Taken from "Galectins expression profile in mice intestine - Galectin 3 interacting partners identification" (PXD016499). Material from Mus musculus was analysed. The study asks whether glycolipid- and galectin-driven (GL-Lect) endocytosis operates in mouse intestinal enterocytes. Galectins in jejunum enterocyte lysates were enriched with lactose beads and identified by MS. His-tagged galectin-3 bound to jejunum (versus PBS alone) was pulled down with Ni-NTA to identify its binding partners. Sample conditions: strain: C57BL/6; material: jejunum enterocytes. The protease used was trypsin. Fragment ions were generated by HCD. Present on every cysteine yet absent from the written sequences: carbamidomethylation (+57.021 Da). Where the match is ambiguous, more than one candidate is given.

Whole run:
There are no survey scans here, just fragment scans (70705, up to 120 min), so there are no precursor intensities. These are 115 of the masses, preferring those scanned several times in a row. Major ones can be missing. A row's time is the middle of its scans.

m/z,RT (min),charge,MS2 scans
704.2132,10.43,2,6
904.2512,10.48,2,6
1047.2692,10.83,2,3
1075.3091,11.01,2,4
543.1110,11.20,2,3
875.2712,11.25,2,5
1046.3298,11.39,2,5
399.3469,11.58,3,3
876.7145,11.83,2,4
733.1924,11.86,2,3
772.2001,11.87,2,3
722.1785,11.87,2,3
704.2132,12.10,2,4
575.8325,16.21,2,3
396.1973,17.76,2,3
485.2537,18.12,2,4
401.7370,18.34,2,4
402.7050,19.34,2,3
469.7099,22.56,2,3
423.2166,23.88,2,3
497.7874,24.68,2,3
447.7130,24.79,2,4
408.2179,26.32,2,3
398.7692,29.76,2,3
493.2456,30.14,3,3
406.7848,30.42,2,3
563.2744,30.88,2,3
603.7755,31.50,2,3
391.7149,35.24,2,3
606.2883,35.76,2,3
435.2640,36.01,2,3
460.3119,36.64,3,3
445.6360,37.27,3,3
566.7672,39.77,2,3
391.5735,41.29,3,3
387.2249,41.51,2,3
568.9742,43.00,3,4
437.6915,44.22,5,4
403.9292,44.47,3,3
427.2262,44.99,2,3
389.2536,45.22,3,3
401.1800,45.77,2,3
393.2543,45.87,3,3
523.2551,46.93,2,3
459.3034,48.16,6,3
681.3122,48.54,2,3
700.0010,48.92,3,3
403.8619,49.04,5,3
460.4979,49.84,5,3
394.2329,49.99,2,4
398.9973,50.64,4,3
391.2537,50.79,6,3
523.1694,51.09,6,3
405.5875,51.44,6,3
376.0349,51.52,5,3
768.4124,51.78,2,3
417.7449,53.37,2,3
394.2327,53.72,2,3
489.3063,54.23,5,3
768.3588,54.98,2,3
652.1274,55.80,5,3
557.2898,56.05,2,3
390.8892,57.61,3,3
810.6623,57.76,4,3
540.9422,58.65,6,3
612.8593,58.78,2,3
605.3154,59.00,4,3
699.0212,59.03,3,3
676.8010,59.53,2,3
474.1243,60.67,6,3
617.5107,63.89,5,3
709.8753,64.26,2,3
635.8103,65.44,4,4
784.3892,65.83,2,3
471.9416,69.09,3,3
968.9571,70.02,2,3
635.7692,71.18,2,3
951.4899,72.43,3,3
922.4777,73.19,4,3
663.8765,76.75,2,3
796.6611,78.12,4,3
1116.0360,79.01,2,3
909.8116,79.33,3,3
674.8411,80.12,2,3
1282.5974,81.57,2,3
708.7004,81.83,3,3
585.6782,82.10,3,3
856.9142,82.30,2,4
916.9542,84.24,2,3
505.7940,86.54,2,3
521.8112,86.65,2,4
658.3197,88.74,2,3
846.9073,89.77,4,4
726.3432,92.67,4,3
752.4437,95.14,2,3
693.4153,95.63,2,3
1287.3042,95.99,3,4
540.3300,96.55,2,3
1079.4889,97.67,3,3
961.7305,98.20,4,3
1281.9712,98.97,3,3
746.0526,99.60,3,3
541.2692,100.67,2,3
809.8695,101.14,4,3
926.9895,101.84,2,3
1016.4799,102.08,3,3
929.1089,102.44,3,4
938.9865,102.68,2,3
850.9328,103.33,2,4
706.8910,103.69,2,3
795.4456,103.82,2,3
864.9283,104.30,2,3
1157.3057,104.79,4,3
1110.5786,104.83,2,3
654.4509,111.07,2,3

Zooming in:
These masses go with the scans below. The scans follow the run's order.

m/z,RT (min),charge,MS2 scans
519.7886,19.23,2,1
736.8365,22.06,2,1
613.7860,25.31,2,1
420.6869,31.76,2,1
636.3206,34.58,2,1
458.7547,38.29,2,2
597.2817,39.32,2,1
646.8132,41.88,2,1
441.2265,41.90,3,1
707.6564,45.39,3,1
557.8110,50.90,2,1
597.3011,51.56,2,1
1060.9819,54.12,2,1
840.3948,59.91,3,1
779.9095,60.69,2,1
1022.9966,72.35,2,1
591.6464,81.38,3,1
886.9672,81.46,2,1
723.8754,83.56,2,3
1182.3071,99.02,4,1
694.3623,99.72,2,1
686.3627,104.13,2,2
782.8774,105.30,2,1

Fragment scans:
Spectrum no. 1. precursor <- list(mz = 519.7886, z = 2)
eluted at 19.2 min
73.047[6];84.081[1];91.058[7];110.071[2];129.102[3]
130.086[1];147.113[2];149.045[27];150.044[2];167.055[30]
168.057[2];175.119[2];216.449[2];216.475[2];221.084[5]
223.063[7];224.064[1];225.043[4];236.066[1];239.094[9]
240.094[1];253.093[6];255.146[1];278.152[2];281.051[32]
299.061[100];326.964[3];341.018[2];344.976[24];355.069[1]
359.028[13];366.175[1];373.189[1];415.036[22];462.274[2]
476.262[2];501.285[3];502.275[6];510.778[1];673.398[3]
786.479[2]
Fragment assignments: 175.12: y1+, 673.40: y5+, 786.48: y6+, 462.27: y7++, 253.09: b2+, 366.18: b3+, 476.26: b4-H2O+, 510.78: p-H2O++, 84.08: immonium K-NH3, 110.07: immonium H
Peptide call: DHIKEIQR
P(correct): 0.90

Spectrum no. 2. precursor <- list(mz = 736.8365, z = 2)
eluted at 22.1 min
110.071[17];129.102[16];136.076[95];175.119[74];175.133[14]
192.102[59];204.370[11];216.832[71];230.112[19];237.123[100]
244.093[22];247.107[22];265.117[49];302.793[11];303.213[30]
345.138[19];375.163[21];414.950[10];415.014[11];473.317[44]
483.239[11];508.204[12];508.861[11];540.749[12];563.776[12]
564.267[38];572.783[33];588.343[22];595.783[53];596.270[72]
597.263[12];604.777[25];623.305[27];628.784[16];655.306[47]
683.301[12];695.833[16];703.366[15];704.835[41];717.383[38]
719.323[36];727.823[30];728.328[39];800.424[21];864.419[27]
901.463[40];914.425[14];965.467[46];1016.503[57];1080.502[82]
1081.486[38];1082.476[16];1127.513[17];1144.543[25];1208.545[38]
Fragment assignments: 175.12: y1+, 303.21: y2+, 473.32: y4+, 588.34: y5+, 717.38: y6+, 864.42: y7+, 965.47: y8+, 483.24: y8++, 1080.50: y9+, 540.75: y9++, 1208.55: y10+, 604.78: y10++, 655.31: y11++, 265.12: b2+, 508.20: b4+, 800.42: y7-CH4SO+, 901.46: y8-CH4SO+, 1016.50: y9-CH4SO+, 572.78: y10-CH4SO++, 595.78: y10-H2O++, 596.27: y10-NH3++, 623.31: y11-CH4SO++, 247.11: b2-H2O+, 375.16: b3-H2O+, 237.12: a2+, 704.84: p-CH4SO++, 727.82: p-H2O++, 728.33: p-NH3++, 230.11: int. TQ, 244.09: int. QD, 345.14: int. TQD, 136.08: immonium Y
Peptide call: YTQDTM[Oxidation]EDAVKR
P(correct): 0.99

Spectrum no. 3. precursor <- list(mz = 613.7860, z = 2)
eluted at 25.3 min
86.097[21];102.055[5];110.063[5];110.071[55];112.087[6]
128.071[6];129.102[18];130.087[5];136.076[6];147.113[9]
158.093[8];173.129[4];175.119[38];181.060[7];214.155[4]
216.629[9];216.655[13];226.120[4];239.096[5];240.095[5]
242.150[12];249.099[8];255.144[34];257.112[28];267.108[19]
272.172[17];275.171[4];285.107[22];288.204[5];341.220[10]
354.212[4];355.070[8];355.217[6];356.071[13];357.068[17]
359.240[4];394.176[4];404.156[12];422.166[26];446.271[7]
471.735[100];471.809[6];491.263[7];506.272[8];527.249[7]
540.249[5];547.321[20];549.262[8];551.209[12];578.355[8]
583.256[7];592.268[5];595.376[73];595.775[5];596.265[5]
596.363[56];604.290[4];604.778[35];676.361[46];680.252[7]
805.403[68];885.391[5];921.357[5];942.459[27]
Fragment assignments: 175.12: y1+, 288.20: y2+, 359.24: y3+, 446.27: y4+, 547.32: y5+, 676.36: y6+, 805.40: y7+, 942.46: y8+, 471.74: y8++, 285.11: b2+, 422.17: b3+, 551.21: b4+, 680.25: b5+, 158.09: y1-NH3+, 527.25: y9-H2O++, 404.16: b3-H2O+, 921.36: b8-H2O+, 128.07: a1+, 257.11: a2+, 394.18: a3+, 604.78: p-H2O++, 249.10: int. EH-H2O, 267.11: int. EH, 86.10: immonium L/I, 102.06: immonium E, 110.07: immonium H, 112.09: immonium R-NH3
Peptide call: [Delta:H(2)C(2)]-EEHEETSAIR
P(correct): 0.60

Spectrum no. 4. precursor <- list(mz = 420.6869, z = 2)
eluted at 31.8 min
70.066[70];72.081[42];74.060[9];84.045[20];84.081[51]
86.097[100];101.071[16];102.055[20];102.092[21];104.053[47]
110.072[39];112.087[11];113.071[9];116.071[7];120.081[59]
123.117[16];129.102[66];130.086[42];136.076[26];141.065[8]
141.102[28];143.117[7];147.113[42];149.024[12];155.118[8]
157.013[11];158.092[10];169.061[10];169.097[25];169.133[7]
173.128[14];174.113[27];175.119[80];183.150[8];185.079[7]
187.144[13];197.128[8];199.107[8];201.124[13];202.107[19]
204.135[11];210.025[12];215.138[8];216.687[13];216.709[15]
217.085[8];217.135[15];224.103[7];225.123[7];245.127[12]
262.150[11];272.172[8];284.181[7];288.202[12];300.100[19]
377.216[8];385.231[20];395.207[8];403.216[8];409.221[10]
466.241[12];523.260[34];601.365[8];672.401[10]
Fragment assignments: 175.12: y1+, 262.15: y2+, 409.22: y3+, 466.24: y4+, 523.26: y5+, 158.09: y1-NH3+, 245.13: y2-NH3+, 169.06: b2-H2O+, 300.10: b3-H2O+, 102.06: a1+, 84.05: immonium E-H2O, 104.05: immonium M, 112.09: immonium R-NH3, 120.08: immonium F
Peptide call: EGMGGFSR
P(correct): 0.99

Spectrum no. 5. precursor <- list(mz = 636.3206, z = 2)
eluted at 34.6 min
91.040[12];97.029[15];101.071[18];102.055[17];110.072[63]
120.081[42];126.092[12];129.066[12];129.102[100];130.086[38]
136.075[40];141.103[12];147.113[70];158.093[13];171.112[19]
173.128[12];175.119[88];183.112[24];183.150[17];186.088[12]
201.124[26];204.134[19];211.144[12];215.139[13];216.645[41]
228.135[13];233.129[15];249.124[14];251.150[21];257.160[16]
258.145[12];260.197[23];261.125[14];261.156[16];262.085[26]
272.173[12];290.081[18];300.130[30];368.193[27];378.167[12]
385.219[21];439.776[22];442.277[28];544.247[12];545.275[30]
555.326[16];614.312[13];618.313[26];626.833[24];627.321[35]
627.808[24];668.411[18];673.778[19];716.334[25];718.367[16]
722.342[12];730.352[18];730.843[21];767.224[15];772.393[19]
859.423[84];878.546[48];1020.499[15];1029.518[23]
Fragment assignments: 175.12: y1+, 442.28: y4+, 772.39: y7+, 859.42: y8+, 1029.52: y10+, 300.13: b4+, 158.09: y1-NH3+, 627.32: p-H2O++, 627.81: p-NH3++, 258.15: int. GIS, 101.07: immonium Q
Peptide call: GGQGISSQDGPLR
P(correct): 0.99

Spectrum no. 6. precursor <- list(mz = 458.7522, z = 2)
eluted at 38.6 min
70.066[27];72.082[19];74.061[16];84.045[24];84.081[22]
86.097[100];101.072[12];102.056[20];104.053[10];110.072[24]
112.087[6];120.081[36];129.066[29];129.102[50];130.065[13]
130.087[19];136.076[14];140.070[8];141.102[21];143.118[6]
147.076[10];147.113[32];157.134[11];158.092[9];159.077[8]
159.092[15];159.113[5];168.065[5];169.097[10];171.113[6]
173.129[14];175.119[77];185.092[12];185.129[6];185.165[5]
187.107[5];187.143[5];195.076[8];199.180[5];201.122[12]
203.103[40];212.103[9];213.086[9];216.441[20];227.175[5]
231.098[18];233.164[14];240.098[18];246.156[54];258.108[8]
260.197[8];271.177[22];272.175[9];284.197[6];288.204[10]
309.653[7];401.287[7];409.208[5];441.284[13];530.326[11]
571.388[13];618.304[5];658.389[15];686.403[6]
Fragment assignments: 147.11: y1+, 260.20: y2+, 571.39: y5+, 686.40: y6+, 231.10: b2+, 129.10: y1-H2O+, 130.09: y1-NH3+, 213.09: b2-H2O+, 74.06: a1+, 203.10: a2+, 70.07: immonium P, 84.05: immonium E-H2O, 84.08: immonium K-NH3, 86.10: immonium L/I, 102.06: immonium E
Peptide call: TEDPTLLK
P(correct): 0.95

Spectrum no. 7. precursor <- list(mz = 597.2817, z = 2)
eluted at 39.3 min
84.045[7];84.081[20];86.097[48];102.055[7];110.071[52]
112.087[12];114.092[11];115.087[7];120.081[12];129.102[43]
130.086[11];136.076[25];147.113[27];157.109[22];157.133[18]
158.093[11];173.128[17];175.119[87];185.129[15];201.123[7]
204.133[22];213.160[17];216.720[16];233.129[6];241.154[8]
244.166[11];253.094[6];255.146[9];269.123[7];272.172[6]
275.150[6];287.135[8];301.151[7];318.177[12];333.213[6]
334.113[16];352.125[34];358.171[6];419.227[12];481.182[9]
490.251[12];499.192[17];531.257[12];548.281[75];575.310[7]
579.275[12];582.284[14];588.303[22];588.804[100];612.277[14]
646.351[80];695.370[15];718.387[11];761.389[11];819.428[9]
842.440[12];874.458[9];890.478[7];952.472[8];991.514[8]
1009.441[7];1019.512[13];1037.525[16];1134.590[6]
Fragment assignments: 147.11: y1+, 204.13: y2+, 318.18: y3+, 419.23: y4+, 582.28: y5+, 695.37: y6+, 842.44: y7+, 490.25: y8++, 352.13: b3+, 499.19: b4+, 612.28: b5+, 129.10: y1-H2O+, 130.09: y1-NH3+, 301.15: y3-NH3+, 334.11: b3-H2O+, 481.18: b4-H2O+, 84.08: immonium K-NH3, 86.10: immonium L/I, 110.07: immonium H, 120.08: immonium F, 136.08: immonium Y
Peptide call: [Acetyl]-GDHFLYTNGK
P(correct): 0.75

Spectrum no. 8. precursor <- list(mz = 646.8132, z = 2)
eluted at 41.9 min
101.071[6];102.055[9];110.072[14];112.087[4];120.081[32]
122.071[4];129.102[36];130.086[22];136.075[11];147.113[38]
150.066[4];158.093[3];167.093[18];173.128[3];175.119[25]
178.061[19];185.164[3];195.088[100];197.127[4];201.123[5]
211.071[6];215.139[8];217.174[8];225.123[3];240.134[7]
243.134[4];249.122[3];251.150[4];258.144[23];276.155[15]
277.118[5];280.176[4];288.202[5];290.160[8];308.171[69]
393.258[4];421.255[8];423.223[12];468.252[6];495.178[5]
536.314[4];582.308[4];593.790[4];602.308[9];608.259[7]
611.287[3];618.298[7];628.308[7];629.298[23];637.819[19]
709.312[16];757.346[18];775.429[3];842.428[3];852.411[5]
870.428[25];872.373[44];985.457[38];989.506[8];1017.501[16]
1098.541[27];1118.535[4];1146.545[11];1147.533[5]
Fragment assignments: 175.12: y1+, 495.18: y3+, 608.26: y4+, 709.31: y5+, 872.37: y6+, 985.46: y7+, 1098.54: y8+, 618.30: y9++, 195.09: b2+, 308.17: b3+, 421.26: b4+, 158.09: y1-NH3+, 290.16: b3-H2O+, 167.09: a2+, 280.18: a3+, 393.26: a4+, 197.13: int. TL-H2O, 215.14: int. TL, 251.15: int. HL, 110.07: immonium H, 112.09: immonium R-NH3, 136.08: immonium Y
Peptide call: GHLLYTLCCR
P(correct): 0.50
Alternative assignments: GHLIYTLCCR (prob. 0.50)

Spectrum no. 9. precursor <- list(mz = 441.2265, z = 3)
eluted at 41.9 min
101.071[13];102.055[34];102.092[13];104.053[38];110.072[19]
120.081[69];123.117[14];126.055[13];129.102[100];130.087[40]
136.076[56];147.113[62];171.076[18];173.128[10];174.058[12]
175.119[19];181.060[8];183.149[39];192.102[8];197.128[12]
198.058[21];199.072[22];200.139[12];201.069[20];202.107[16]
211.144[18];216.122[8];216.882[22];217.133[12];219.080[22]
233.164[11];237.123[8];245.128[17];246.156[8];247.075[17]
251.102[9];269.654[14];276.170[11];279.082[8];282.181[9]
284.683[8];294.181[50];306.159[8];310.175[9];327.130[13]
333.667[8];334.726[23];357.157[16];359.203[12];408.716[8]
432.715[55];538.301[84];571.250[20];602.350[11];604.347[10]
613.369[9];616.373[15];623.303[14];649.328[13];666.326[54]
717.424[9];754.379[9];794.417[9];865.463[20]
Fragment assignments: 147.11: y1+, 310.18: y2+, 666.33: y5+, 333.67: y5++, 794.42: y6+, 865.46: y7+, 538.30: y9++, 359.20: y9+++, 247.08: b2+, 129.10: y1-H2O+, 130.09: y1-NH3+, 219.08: a2+, 282.18: int. PLA, 357.16: int. PMQ, 101.07: immonium Q, 104.05: immonium M, 136.08: immonium Y
Peptide call: MDPLAKPMQYK
P(correct): 0.99

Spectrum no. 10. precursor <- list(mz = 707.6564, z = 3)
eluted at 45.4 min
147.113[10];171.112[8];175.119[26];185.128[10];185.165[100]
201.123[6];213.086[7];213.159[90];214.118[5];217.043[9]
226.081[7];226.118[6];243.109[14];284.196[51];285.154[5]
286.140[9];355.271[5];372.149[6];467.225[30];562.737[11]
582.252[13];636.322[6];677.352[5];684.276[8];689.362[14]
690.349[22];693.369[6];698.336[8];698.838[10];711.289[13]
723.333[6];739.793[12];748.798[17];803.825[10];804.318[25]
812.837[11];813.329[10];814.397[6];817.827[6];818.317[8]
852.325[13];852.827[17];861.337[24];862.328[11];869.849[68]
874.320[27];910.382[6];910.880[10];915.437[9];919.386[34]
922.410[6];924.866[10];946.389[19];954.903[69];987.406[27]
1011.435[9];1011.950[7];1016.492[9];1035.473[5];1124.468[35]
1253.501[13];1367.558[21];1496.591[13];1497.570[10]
Fragment assignments: 175.12: y1+, 467.23: y3+, 582.25: y4+, 711.29: y5+, 874.32: y6+, 987.41: y7+, 1124.47: y8+, 562.74: y8++, 1253.50: y9+, 1367.56: y10+, 684.28: y10++, 1496.59: y11+, 748.80: y11++, 812.84: y12++, 869.85: y13++, 919.39: y14++, 954.90: y15++, 1011.44: y16++, 213.16: b2+, 284.20: b3+, 739.79: y11-H2O++, 803.83: y12-H2O++, 804.32: y12-NH3++, 861.34: y13-NH3++, 910.38: y14-H2O++, 910.88: y14-NH3++, 946.39: y15-NH3++, 185.17: a2+, 171.11: int. AV, 185.13: int. LA, 214.12: int. VN, 243.11: int. NQ, 285.15: int. AVN, 372.15: int. NQE
Peptide call: VLAVNQENEHLM[Dioxidation]EDYER
P(correct): 0.90

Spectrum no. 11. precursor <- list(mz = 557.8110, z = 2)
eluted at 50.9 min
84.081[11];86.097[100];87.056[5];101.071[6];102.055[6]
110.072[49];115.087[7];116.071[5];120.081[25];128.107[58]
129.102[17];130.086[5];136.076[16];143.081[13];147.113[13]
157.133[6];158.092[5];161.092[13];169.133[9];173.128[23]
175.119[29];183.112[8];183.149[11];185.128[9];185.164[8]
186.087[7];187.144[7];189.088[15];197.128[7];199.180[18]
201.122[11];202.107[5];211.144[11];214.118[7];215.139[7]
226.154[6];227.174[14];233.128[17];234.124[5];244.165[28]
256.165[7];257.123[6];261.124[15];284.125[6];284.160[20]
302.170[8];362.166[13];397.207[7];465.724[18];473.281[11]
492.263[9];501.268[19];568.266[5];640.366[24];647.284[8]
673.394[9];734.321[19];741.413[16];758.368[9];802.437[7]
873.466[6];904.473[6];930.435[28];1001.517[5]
Fragment assignments: 147.11: y1+, 244.17: y2+, 640.37: y6+, 741.41: y7+, 904.47: y8+, 501.27: y9++, 211.14: b2+, 758.37: b7+, 129.10: y1-H2O+, 130.09: y1-NH3+, 226.15: y2-H2O+, 492.26: y9-H2O++, 183.15: a2+, 284.13: int. PGE, 397.21: int. PGEI, 84.08: immonium K-NH3, 86.10: immonium L/I, 102.06: immonium E, 136.08: immonium Y
Peptide call: IPYTPGEIPK
P(correct): 0.99

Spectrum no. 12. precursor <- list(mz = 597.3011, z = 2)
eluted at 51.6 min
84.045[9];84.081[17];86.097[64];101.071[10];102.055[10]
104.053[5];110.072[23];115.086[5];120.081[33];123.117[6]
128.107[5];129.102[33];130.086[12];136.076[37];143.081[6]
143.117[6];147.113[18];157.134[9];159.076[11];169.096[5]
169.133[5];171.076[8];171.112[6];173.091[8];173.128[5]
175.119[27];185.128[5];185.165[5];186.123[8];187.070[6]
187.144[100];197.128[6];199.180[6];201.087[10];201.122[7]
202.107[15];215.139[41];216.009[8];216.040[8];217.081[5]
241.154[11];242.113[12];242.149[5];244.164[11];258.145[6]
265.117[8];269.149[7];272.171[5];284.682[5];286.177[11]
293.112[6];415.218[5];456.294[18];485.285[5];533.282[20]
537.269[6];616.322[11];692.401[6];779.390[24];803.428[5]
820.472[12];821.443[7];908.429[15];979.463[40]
Fragment assignments: 175.12: y1+, 456.29: y4+, 616.32: y5+, 779.39: y6+, 908.43: y7+, 979.46: y8+, 215.14: b2+, 286.18: b3+, 415.22: b4+, 197.13: b2-H2O+, 187.14: a2+, 157.13: int. LA-CO, 169.10: int. PA, 173.09: int. AE-CO, 185.13: int. LA, 201.09: int. AE, 265.12: int. EY-CO, 293.11: int. EY, 84.05: immonium E-H2O, 86.10: immonium L/I, 102.06: immonium E, 136.08: immonium Y
Peptide call: TLAEYCPALR
P(correct): 0.99

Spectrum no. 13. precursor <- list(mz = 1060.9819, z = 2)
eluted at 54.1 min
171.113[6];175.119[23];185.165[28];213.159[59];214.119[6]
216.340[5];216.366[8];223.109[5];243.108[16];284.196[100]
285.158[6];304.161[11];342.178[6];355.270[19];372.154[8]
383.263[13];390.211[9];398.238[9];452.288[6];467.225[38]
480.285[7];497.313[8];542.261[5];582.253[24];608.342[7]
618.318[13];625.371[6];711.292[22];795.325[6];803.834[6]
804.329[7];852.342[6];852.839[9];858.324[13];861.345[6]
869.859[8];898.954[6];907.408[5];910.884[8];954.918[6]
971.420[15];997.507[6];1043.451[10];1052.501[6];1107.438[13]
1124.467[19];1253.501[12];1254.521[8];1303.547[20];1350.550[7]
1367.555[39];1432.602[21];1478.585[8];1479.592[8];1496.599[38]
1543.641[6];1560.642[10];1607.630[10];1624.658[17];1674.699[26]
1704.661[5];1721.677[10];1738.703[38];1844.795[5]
Same neutral mass as scan 10, in a different charge state, but 9 min later. A modification may sit on another residue here, which would move the fragments between the two sites. The peaks in common include that scan's y4+, y5+, y8+, y9+, y10+, y11+, y13++ and y15++.
Fragment assignments: 175.12: y1+, 304.16: y2+, 467.23: y3+, 582.25: y4+, 711.29: y5+, 858.32: y6+, 971.42: y7+, 1124.47: y8+, 1253.50: y9+, 1367.56: y10+, 1496.60: y11+, 1624.66: y12+, 1738.70: y13+, 869.86: y13++, 954.92: y15++, 213.16: b2+, 284.20: b3+, 383.26: b4+, 497.31: b5+, 625.37: b6+, 997.51: b9+, 1107.44: y8-NH3+, 1350.55: y10-NH3+, 1432.60: y11-CH4SO+, 1478.59: y11-H2O+, 1479.59: y11-NH3+, 1607.63: y12-NH3+, 803.83: y12-H2O++, 804.33: y12-NH3++, 1674.70: y13-CH4SO+, 1721.68: y13-NH3+, 861.35: y13-NH3++, 910.88: y14-NH3++, 1844.80: y15-CH4SO+, 480.29: b5-NH3+, 608.34: b6-NH3+, 185.17: a2+, 355.27: a4+, 171.11: int. AV, 214.12: int. VN, 243.11: int. NQ, 285.16: int. AVN, 342.18: int. VNQ, 372.15: int. NQE, 398.24: int. LAVN
Peptide call: VLAVNQENEH[Oxidation]LM[Oxidation]EDYER
P(correct): 0.90

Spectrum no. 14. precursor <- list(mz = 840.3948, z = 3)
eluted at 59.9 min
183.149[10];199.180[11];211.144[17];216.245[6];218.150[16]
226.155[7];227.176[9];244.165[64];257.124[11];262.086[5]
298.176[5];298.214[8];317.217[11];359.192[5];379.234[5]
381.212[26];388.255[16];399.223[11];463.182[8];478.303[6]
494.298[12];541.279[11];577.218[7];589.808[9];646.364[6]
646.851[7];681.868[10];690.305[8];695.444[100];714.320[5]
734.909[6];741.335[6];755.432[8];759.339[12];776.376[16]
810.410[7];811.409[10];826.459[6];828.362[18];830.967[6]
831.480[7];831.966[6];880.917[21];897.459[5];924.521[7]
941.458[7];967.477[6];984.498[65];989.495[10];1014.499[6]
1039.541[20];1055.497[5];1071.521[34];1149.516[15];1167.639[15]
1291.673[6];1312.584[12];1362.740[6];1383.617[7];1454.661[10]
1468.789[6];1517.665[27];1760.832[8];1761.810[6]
Fragment assignments: 244.17: y2+, 359.19: y3+, 810.41: y7+, 1014.50: y9+, 1071.52: y10+, 1760.83: y16+, 880.92: y16++, 257.12: b3+, 759.34: b7+, 226.16: y2-H2O+, 741.34: b7-H2O+, 298.18: int. IPS, 463.18: int. PSYD, 690.31: int. PSYDNI
Peptide call: AGQQTCIPSYDNIGGFSQHVDPK
P(correct): 0.90

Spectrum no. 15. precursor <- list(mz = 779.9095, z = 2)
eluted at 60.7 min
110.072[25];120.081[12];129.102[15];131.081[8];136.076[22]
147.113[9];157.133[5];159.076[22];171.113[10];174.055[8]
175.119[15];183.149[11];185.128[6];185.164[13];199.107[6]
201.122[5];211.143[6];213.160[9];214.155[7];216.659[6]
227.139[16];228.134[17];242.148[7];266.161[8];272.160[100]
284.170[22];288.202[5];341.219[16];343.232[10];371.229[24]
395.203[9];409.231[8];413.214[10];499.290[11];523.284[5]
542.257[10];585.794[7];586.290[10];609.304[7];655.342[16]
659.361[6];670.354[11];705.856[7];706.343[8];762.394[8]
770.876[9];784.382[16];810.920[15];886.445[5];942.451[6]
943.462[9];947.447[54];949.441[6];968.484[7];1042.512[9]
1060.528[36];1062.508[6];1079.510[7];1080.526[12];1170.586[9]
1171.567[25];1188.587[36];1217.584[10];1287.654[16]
Fragment assignments: 147.11: y1+, 284.17: y2+, 413.21: y3+, 542.26: y4+, 655.34: y5+, 784.38: y6+, 947.45: y7+, 1060.53: y8+, 1188.59: y9+, 1287.65: y10+, 159.08: b2+, 272.16: b3+, 371.23: b4+, 499.29: b5+, 129.10: y1-H2O+, 266.16: y2-H2O+, 395.20: y3-H2O+, 1042.51: y8-H2O+, 1170.59: y9-H2O+, 1171.57: y9-NH3+, 585.79: y9-H2O++, 586.29: y9-NH3++, 131.08: a2+, 343.23: a4+, 157.13: int. AL-CO, 185.13: int. AL, 185.16: int. LV-CO, 213.16: int. LV, 214.16: int. QI-CO, 228.13: int. VQ, 242.15: int. QI, 341.22: int. LVQ, 110.07: immonium H, 136.08: immonium Y
Peptide call: SALVQIYELEEHK
P(correct): 0.99

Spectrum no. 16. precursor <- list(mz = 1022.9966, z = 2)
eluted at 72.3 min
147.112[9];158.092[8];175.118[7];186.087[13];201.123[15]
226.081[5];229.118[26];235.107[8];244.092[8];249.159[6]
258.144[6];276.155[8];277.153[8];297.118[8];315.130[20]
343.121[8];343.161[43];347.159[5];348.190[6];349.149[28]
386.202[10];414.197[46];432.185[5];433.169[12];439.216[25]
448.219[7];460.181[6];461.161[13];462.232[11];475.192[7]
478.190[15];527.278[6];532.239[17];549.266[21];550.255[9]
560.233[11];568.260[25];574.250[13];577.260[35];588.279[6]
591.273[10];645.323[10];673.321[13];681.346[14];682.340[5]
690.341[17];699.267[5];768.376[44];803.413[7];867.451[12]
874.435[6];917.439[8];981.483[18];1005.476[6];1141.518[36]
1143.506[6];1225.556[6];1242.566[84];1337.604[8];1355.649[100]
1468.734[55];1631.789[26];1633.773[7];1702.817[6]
Fragment assignments: 147.11: y1+, 276.16: y2+, 439.22: y3+, 568.26: y4+, 681.35: y5+, 768.38: y6+, 867.45: y7+, 981.48: y8+, 1141.52: y9+, 1242.57: y10+, 1355.65: y11+, 1468.73: y12+, 1631.79: y13+, 1702.82: y14+, 229.12: b2+, 343.16: b3+, 414.20: b4+, 577.26: b5+, 690.34: b6+, 258.14: y2-H2O+, 550.26: y4-H2O+, 560.23: b5-NH3+, 673.32: b6-NH3+, 201.12: a2+, 386.20: a4+, 549.27: a5+, 158.09: int. NA-CO, 186.09: int. NA, 226.08: int. EN-H2O, 235.11: int. AY, 244.09: int. EN, 249.16: int. YI-CO, 277.15: int. YI, 297.12: int. ENA-H2O, 315.13: int. ENA, 348.19: int. AYI, 349.15: int. NAY, 462.23: int. NAYI, 475.19: int. TCNV, 478.19: int. ENAY
Peptide call: VENAYILTCNVSLEYEK
P(correct): 0.99

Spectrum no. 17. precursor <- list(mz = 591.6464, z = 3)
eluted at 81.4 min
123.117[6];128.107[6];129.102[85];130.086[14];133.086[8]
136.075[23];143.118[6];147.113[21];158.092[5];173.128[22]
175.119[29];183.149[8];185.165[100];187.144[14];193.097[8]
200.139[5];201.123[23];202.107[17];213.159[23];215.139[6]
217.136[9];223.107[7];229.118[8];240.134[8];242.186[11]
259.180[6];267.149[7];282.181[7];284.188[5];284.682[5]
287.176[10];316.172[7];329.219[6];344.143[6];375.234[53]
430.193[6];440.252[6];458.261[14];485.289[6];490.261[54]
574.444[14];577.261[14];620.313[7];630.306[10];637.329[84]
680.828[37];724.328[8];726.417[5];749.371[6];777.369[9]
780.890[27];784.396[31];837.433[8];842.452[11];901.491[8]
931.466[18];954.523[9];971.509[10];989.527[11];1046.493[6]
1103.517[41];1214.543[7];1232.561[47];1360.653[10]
Fragment assignments: 175.12: y1+, 375.23: y3+, 490.26: y4+, 637.33: y5+, 784.40: y6+, 931.47: y7+, 1046.49: y8+, 1103.52: y9+, 1232.56: y10+, 1360.65: y11+, 680.83: y11++, 780.89: y13++, 837.43: y14++, 213.16: b2+, 842.45: b8+, 989.53: b9+, 158.09: y1-NH3+, 1214.54: y10-H2O+, 282.18: b3-H2O+, 971.51: b9-H2O+, 185.17: a2+, 173.13: int. IS-CO, 201.12: int. IS, 242.19: int. LK, 329.22: int. SLK, 430.19: int. KEGD, 458.26: int. SLKE
Peptide call: VISLKEGDFFFDSLR
P(correct): 0.99

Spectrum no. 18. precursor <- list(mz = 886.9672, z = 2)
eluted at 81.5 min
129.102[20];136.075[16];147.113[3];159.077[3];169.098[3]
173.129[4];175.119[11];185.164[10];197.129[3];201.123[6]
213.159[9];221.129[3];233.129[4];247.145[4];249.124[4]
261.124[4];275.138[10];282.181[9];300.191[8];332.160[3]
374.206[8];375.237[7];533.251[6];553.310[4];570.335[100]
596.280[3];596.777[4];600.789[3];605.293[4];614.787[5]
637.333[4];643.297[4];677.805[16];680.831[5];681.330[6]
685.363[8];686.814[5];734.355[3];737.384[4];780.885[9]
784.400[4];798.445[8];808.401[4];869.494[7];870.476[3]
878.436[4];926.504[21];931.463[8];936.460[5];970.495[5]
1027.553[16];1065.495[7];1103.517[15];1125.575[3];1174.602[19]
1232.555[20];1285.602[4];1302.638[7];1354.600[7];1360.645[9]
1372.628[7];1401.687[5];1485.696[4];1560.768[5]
The same neutral mass as scan 17, at another charge and at about the same time. The peaks in common include scan 17's y5+, y6+, y7+, y9+, y10+, y11+, y11++ and y13++.
Fragment assignments: 175.12: y1+, 375.24: y3+, 637.33: y5+, 784.40: y6+, 931.46: y7+, 1103.52: y9+, 1232.56: y10+, 1360.65: y11+, 680.83: y11++, 737.38: y12++, 1560.77: y13+, 780.89: y13++, 213.16: b2+, 300.19: b3+, 282.18: b3-H2O+, 734.36: b13-H2O++, 185.16: a2+, 878.44: p-NH3++, 681.33: y11++ 13C
Peptide call: VISLKEGDFFFDSLR
P(correct): 0.99
Likely interfering peptide: YPAPEHLQEYGSIFTGALDPGLQR (3+), giving 261.12: b2+, 332.16: b3+, 570.34: y5+, 685.36: y6+, 798.45: y7+, 808.40: b7+, 926.50: y9+, 936.46: b8+, 1027.55: y10+, 1065.50: b9+, 1485.70: b13+

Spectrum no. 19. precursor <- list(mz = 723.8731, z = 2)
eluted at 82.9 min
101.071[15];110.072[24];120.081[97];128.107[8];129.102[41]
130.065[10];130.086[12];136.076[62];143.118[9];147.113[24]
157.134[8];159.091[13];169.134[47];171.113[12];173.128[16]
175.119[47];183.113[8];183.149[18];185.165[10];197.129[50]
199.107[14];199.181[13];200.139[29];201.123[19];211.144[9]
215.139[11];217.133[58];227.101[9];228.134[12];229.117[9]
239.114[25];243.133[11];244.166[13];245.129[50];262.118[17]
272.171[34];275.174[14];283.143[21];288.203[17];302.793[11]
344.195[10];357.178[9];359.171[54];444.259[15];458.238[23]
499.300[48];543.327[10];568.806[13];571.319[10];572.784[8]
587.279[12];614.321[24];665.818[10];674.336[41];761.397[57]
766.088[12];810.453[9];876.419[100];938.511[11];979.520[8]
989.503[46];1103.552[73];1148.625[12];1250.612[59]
Fragment assignments: 175.12: y1+, 272.17: y2+, 499.30: y4+, 614.32: y5+, 761.40: y6+, 876.42: y7+, 989.50: y8+, 1103.55: y9+, 1250.61: y10+, 674.34: y11++, 197.13: b2+, 344.20: b3+, 458.24: b4+, 571.32: b5+, 665.82: y11-NH3++, 169.13: a2+, 543.33: a5+, 183.15: int. LP-CO, 200.14: int. NI-CO, 201.12: int. ID-CO, 211.14: int. LP, 217.13: int. PF-CO, 228.13: int. NI, 229.12: int. ID, 245.13: int. PF, 262.12: int. FN, 359.17: int. PFN, 587.28: int. PFNID, 120.08: immonium F
Peptide call: VPFNIDFDNLPR
P(correct): 0.99

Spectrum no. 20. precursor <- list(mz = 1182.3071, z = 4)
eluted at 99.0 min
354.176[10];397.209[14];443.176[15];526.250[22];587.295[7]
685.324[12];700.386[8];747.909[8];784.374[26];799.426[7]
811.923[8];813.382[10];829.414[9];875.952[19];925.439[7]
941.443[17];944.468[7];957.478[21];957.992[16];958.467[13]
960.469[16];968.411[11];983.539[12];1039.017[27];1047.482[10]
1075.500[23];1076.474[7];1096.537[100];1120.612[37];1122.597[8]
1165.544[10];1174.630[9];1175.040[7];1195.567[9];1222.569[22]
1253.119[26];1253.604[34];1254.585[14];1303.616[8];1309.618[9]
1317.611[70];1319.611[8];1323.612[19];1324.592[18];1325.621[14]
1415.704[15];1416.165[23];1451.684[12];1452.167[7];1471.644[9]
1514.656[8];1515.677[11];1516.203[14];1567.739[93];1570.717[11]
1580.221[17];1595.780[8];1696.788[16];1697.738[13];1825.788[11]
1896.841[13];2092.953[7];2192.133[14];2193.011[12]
Fragment assignments: 587.30: y5+, 700.39: y6+, 829.41: y7+, 960.47: y8+, 1075.50: y9+, 1222.57: y10+, 1323.61: y11+, 1567.74: y13+, 784.37: y13++, 1696.79: y14+, 1825.79: y15+, 1896.84: y16+, 2092.95: y18+, 799.43: b7+, 983.54: b9+, 1120.61: b10+, 811.92: b14++, 875.95: b15++, 957.48: b16++, 1039.02: b17++, 1096.54: b18++, 1195.57: b20++, 1253.12: b21++, 1317.61: b22++, 1415.70: b24++, 1580.22: b27++, 397.21: int. EPVA, 443.18: int. PTDE, 526.25: int. PVAEE
Peptide call: RITVEEALAHPYLEQYYDPTDEPVAEEPFTFDMELDDLPK
P(correct): 0.99

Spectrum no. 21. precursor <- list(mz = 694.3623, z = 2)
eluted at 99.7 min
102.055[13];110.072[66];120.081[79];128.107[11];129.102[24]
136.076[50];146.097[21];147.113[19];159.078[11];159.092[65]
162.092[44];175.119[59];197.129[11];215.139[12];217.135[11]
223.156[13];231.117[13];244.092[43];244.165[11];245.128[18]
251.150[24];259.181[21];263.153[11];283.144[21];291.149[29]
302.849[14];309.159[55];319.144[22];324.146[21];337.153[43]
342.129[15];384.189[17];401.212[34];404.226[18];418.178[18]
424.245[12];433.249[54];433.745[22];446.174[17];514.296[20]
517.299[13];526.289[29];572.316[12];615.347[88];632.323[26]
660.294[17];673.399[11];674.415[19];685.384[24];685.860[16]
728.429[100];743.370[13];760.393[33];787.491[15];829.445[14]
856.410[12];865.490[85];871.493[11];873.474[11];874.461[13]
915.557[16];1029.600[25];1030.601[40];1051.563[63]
Fragment assignments: 175.12: y1+, 401.21: y3+, 514.30: y4+, 615.35: y5+, 728.43: y6+, 865.49: y7+, 433.25: y7++, 1051.56: y8+, 526.29: y8++, 337.15: b2+, 660.29: b4+, 384.19: y3-NH3+, 424.25: y7-H2O++, 319.14: b2-H2O+, 856.41: b6-H2O+, 162.09: a1+, 309.16: a2+, 197.13: int. LT-H2O, 215.14: int. LT, 223.16: int. HL-CO, 251.15: int. HL, 324.15: int. WH, 102.06: immonium E, 110.07: immonium H, 120.08: immonium F, 159.09: immonium W
Peptide call: [Acetyl]-FFWHLTLPER
P(correct): 0.80

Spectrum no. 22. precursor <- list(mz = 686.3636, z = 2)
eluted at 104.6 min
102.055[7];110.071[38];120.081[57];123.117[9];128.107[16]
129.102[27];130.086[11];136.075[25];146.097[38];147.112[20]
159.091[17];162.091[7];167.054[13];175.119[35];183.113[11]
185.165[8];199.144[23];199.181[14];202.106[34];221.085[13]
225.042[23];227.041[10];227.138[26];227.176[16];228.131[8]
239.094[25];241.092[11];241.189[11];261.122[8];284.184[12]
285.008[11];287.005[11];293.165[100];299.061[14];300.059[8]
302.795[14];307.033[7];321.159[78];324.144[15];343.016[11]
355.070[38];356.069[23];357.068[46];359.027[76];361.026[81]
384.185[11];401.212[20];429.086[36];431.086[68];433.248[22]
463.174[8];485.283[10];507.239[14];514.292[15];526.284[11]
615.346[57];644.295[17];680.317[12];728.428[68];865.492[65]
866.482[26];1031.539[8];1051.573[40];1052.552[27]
Fragment assignments: 175.12: y1+, 401.21: y3+, 514.29: y4+, 615.35: y5+, 728.43: y6+, 865.49: y7+, 433.25: y7++, 1051.57: y8+, 526.28: y8++, 321.16: b2+, 507.24: b3+, 644.30: b4+, 384.19: y3-NH3+, 146.10: a1+, 293.17: a2+, 324.14: int. WH, 102.06: immonium E, 110.07: immonium H, 120.08: immonium F, 159.09: immonium W
Peptide call: [Delta:H(2)C(2)]-FFWHLTLPER
P(correct): 0.85

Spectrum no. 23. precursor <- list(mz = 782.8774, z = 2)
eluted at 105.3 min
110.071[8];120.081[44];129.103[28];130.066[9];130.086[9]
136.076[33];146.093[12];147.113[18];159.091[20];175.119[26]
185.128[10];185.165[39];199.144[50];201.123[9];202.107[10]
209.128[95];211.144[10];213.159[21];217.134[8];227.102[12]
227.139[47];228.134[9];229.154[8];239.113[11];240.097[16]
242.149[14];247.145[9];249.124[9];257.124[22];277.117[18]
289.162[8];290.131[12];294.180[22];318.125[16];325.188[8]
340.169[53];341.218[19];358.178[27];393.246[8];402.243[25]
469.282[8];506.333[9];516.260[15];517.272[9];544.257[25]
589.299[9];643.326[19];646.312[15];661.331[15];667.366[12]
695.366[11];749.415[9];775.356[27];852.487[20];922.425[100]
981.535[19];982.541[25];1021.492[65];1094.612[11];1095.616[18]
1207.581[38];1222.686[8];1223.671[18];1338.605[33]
Fragment assignments: 175.12: y1+, 289.16: y3+, 402.24: y4+, 517.27: y5+, 646.31: y6+, 775.36: y7+, 922.43: y8+, 1021.49: y9+, 1207.58: y10+, 1338.61: y11+, 227.14: b2+, 358.18: b3+, 544.26: b4+, 643.33: b5+, 209.13: b2-H2O+, 340.17: b3-H2O+, 199.14: a2+, 516.26: a4+, 228.13: int. IGG, 247.15: int. VF, 249.12: int. FE-CO, 277.12: int. FE, 290.13: int. MW-CO, 318.13: int. MW, 120.08: immonium F, 159.09: immonium W
Peptide call: [Delta:H(2)C(2)]-VTMWVFEEDIGGR
P(correct): 0.85

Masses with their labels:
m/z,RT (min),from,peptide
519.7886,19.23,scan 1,DHIKEIQR
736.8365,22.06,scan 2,YTQDTM[Oxidation]EDAVKR
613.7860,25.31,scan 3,[Delta:H(2)C(2)]-EEHEETSAIR (uncertain)
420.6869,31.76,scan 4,EGMGGFSR
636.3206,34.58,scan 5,GGQGISSQDGPLR
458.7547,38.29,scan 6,TEDPTLLK
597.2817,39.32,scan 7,[Acetyl]-GDHFLYTNGK (uncertain)
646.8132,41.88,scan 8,GHLLYTLCCR (I or L uncertain)
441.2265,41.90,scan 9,MDPLAKPMQYK
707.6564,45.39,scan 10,VLAVNQENEHLM[Dioxidation]EDYER
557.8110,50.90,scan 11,IPYTPGEIPK
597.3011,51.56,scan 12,TLAEYCPALR
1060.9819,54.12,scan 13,VLAVNQENEH[Oxidation]LM[Oxidation]EDYER
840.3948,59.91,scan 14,AGQQTCIPSYDNIGGFSQHVDPK
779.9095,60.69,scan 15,SALVQIYELEEHK
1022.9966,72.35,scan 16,VENAYILTCNVSLEYEK
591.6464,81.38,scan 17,VISLKEGDFFFDSLR
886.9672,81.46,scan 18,VISLKEGDFFFDSLR
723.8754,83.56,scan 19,VPFNIDFDNLPR
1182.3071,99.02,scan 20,RITVEEALAHPYLEQYYDPTDEPVAEEPFTFDMELDDLPK
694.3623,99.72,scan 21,[Acetyl]-FFWHLTLPER (uncertain)
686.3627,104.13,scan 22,[Delta:H(2)C(2)]-FFWHLTLPER
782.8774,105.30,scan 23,[Delta:H(2)C(2)]-VTMWVFEEDIGGR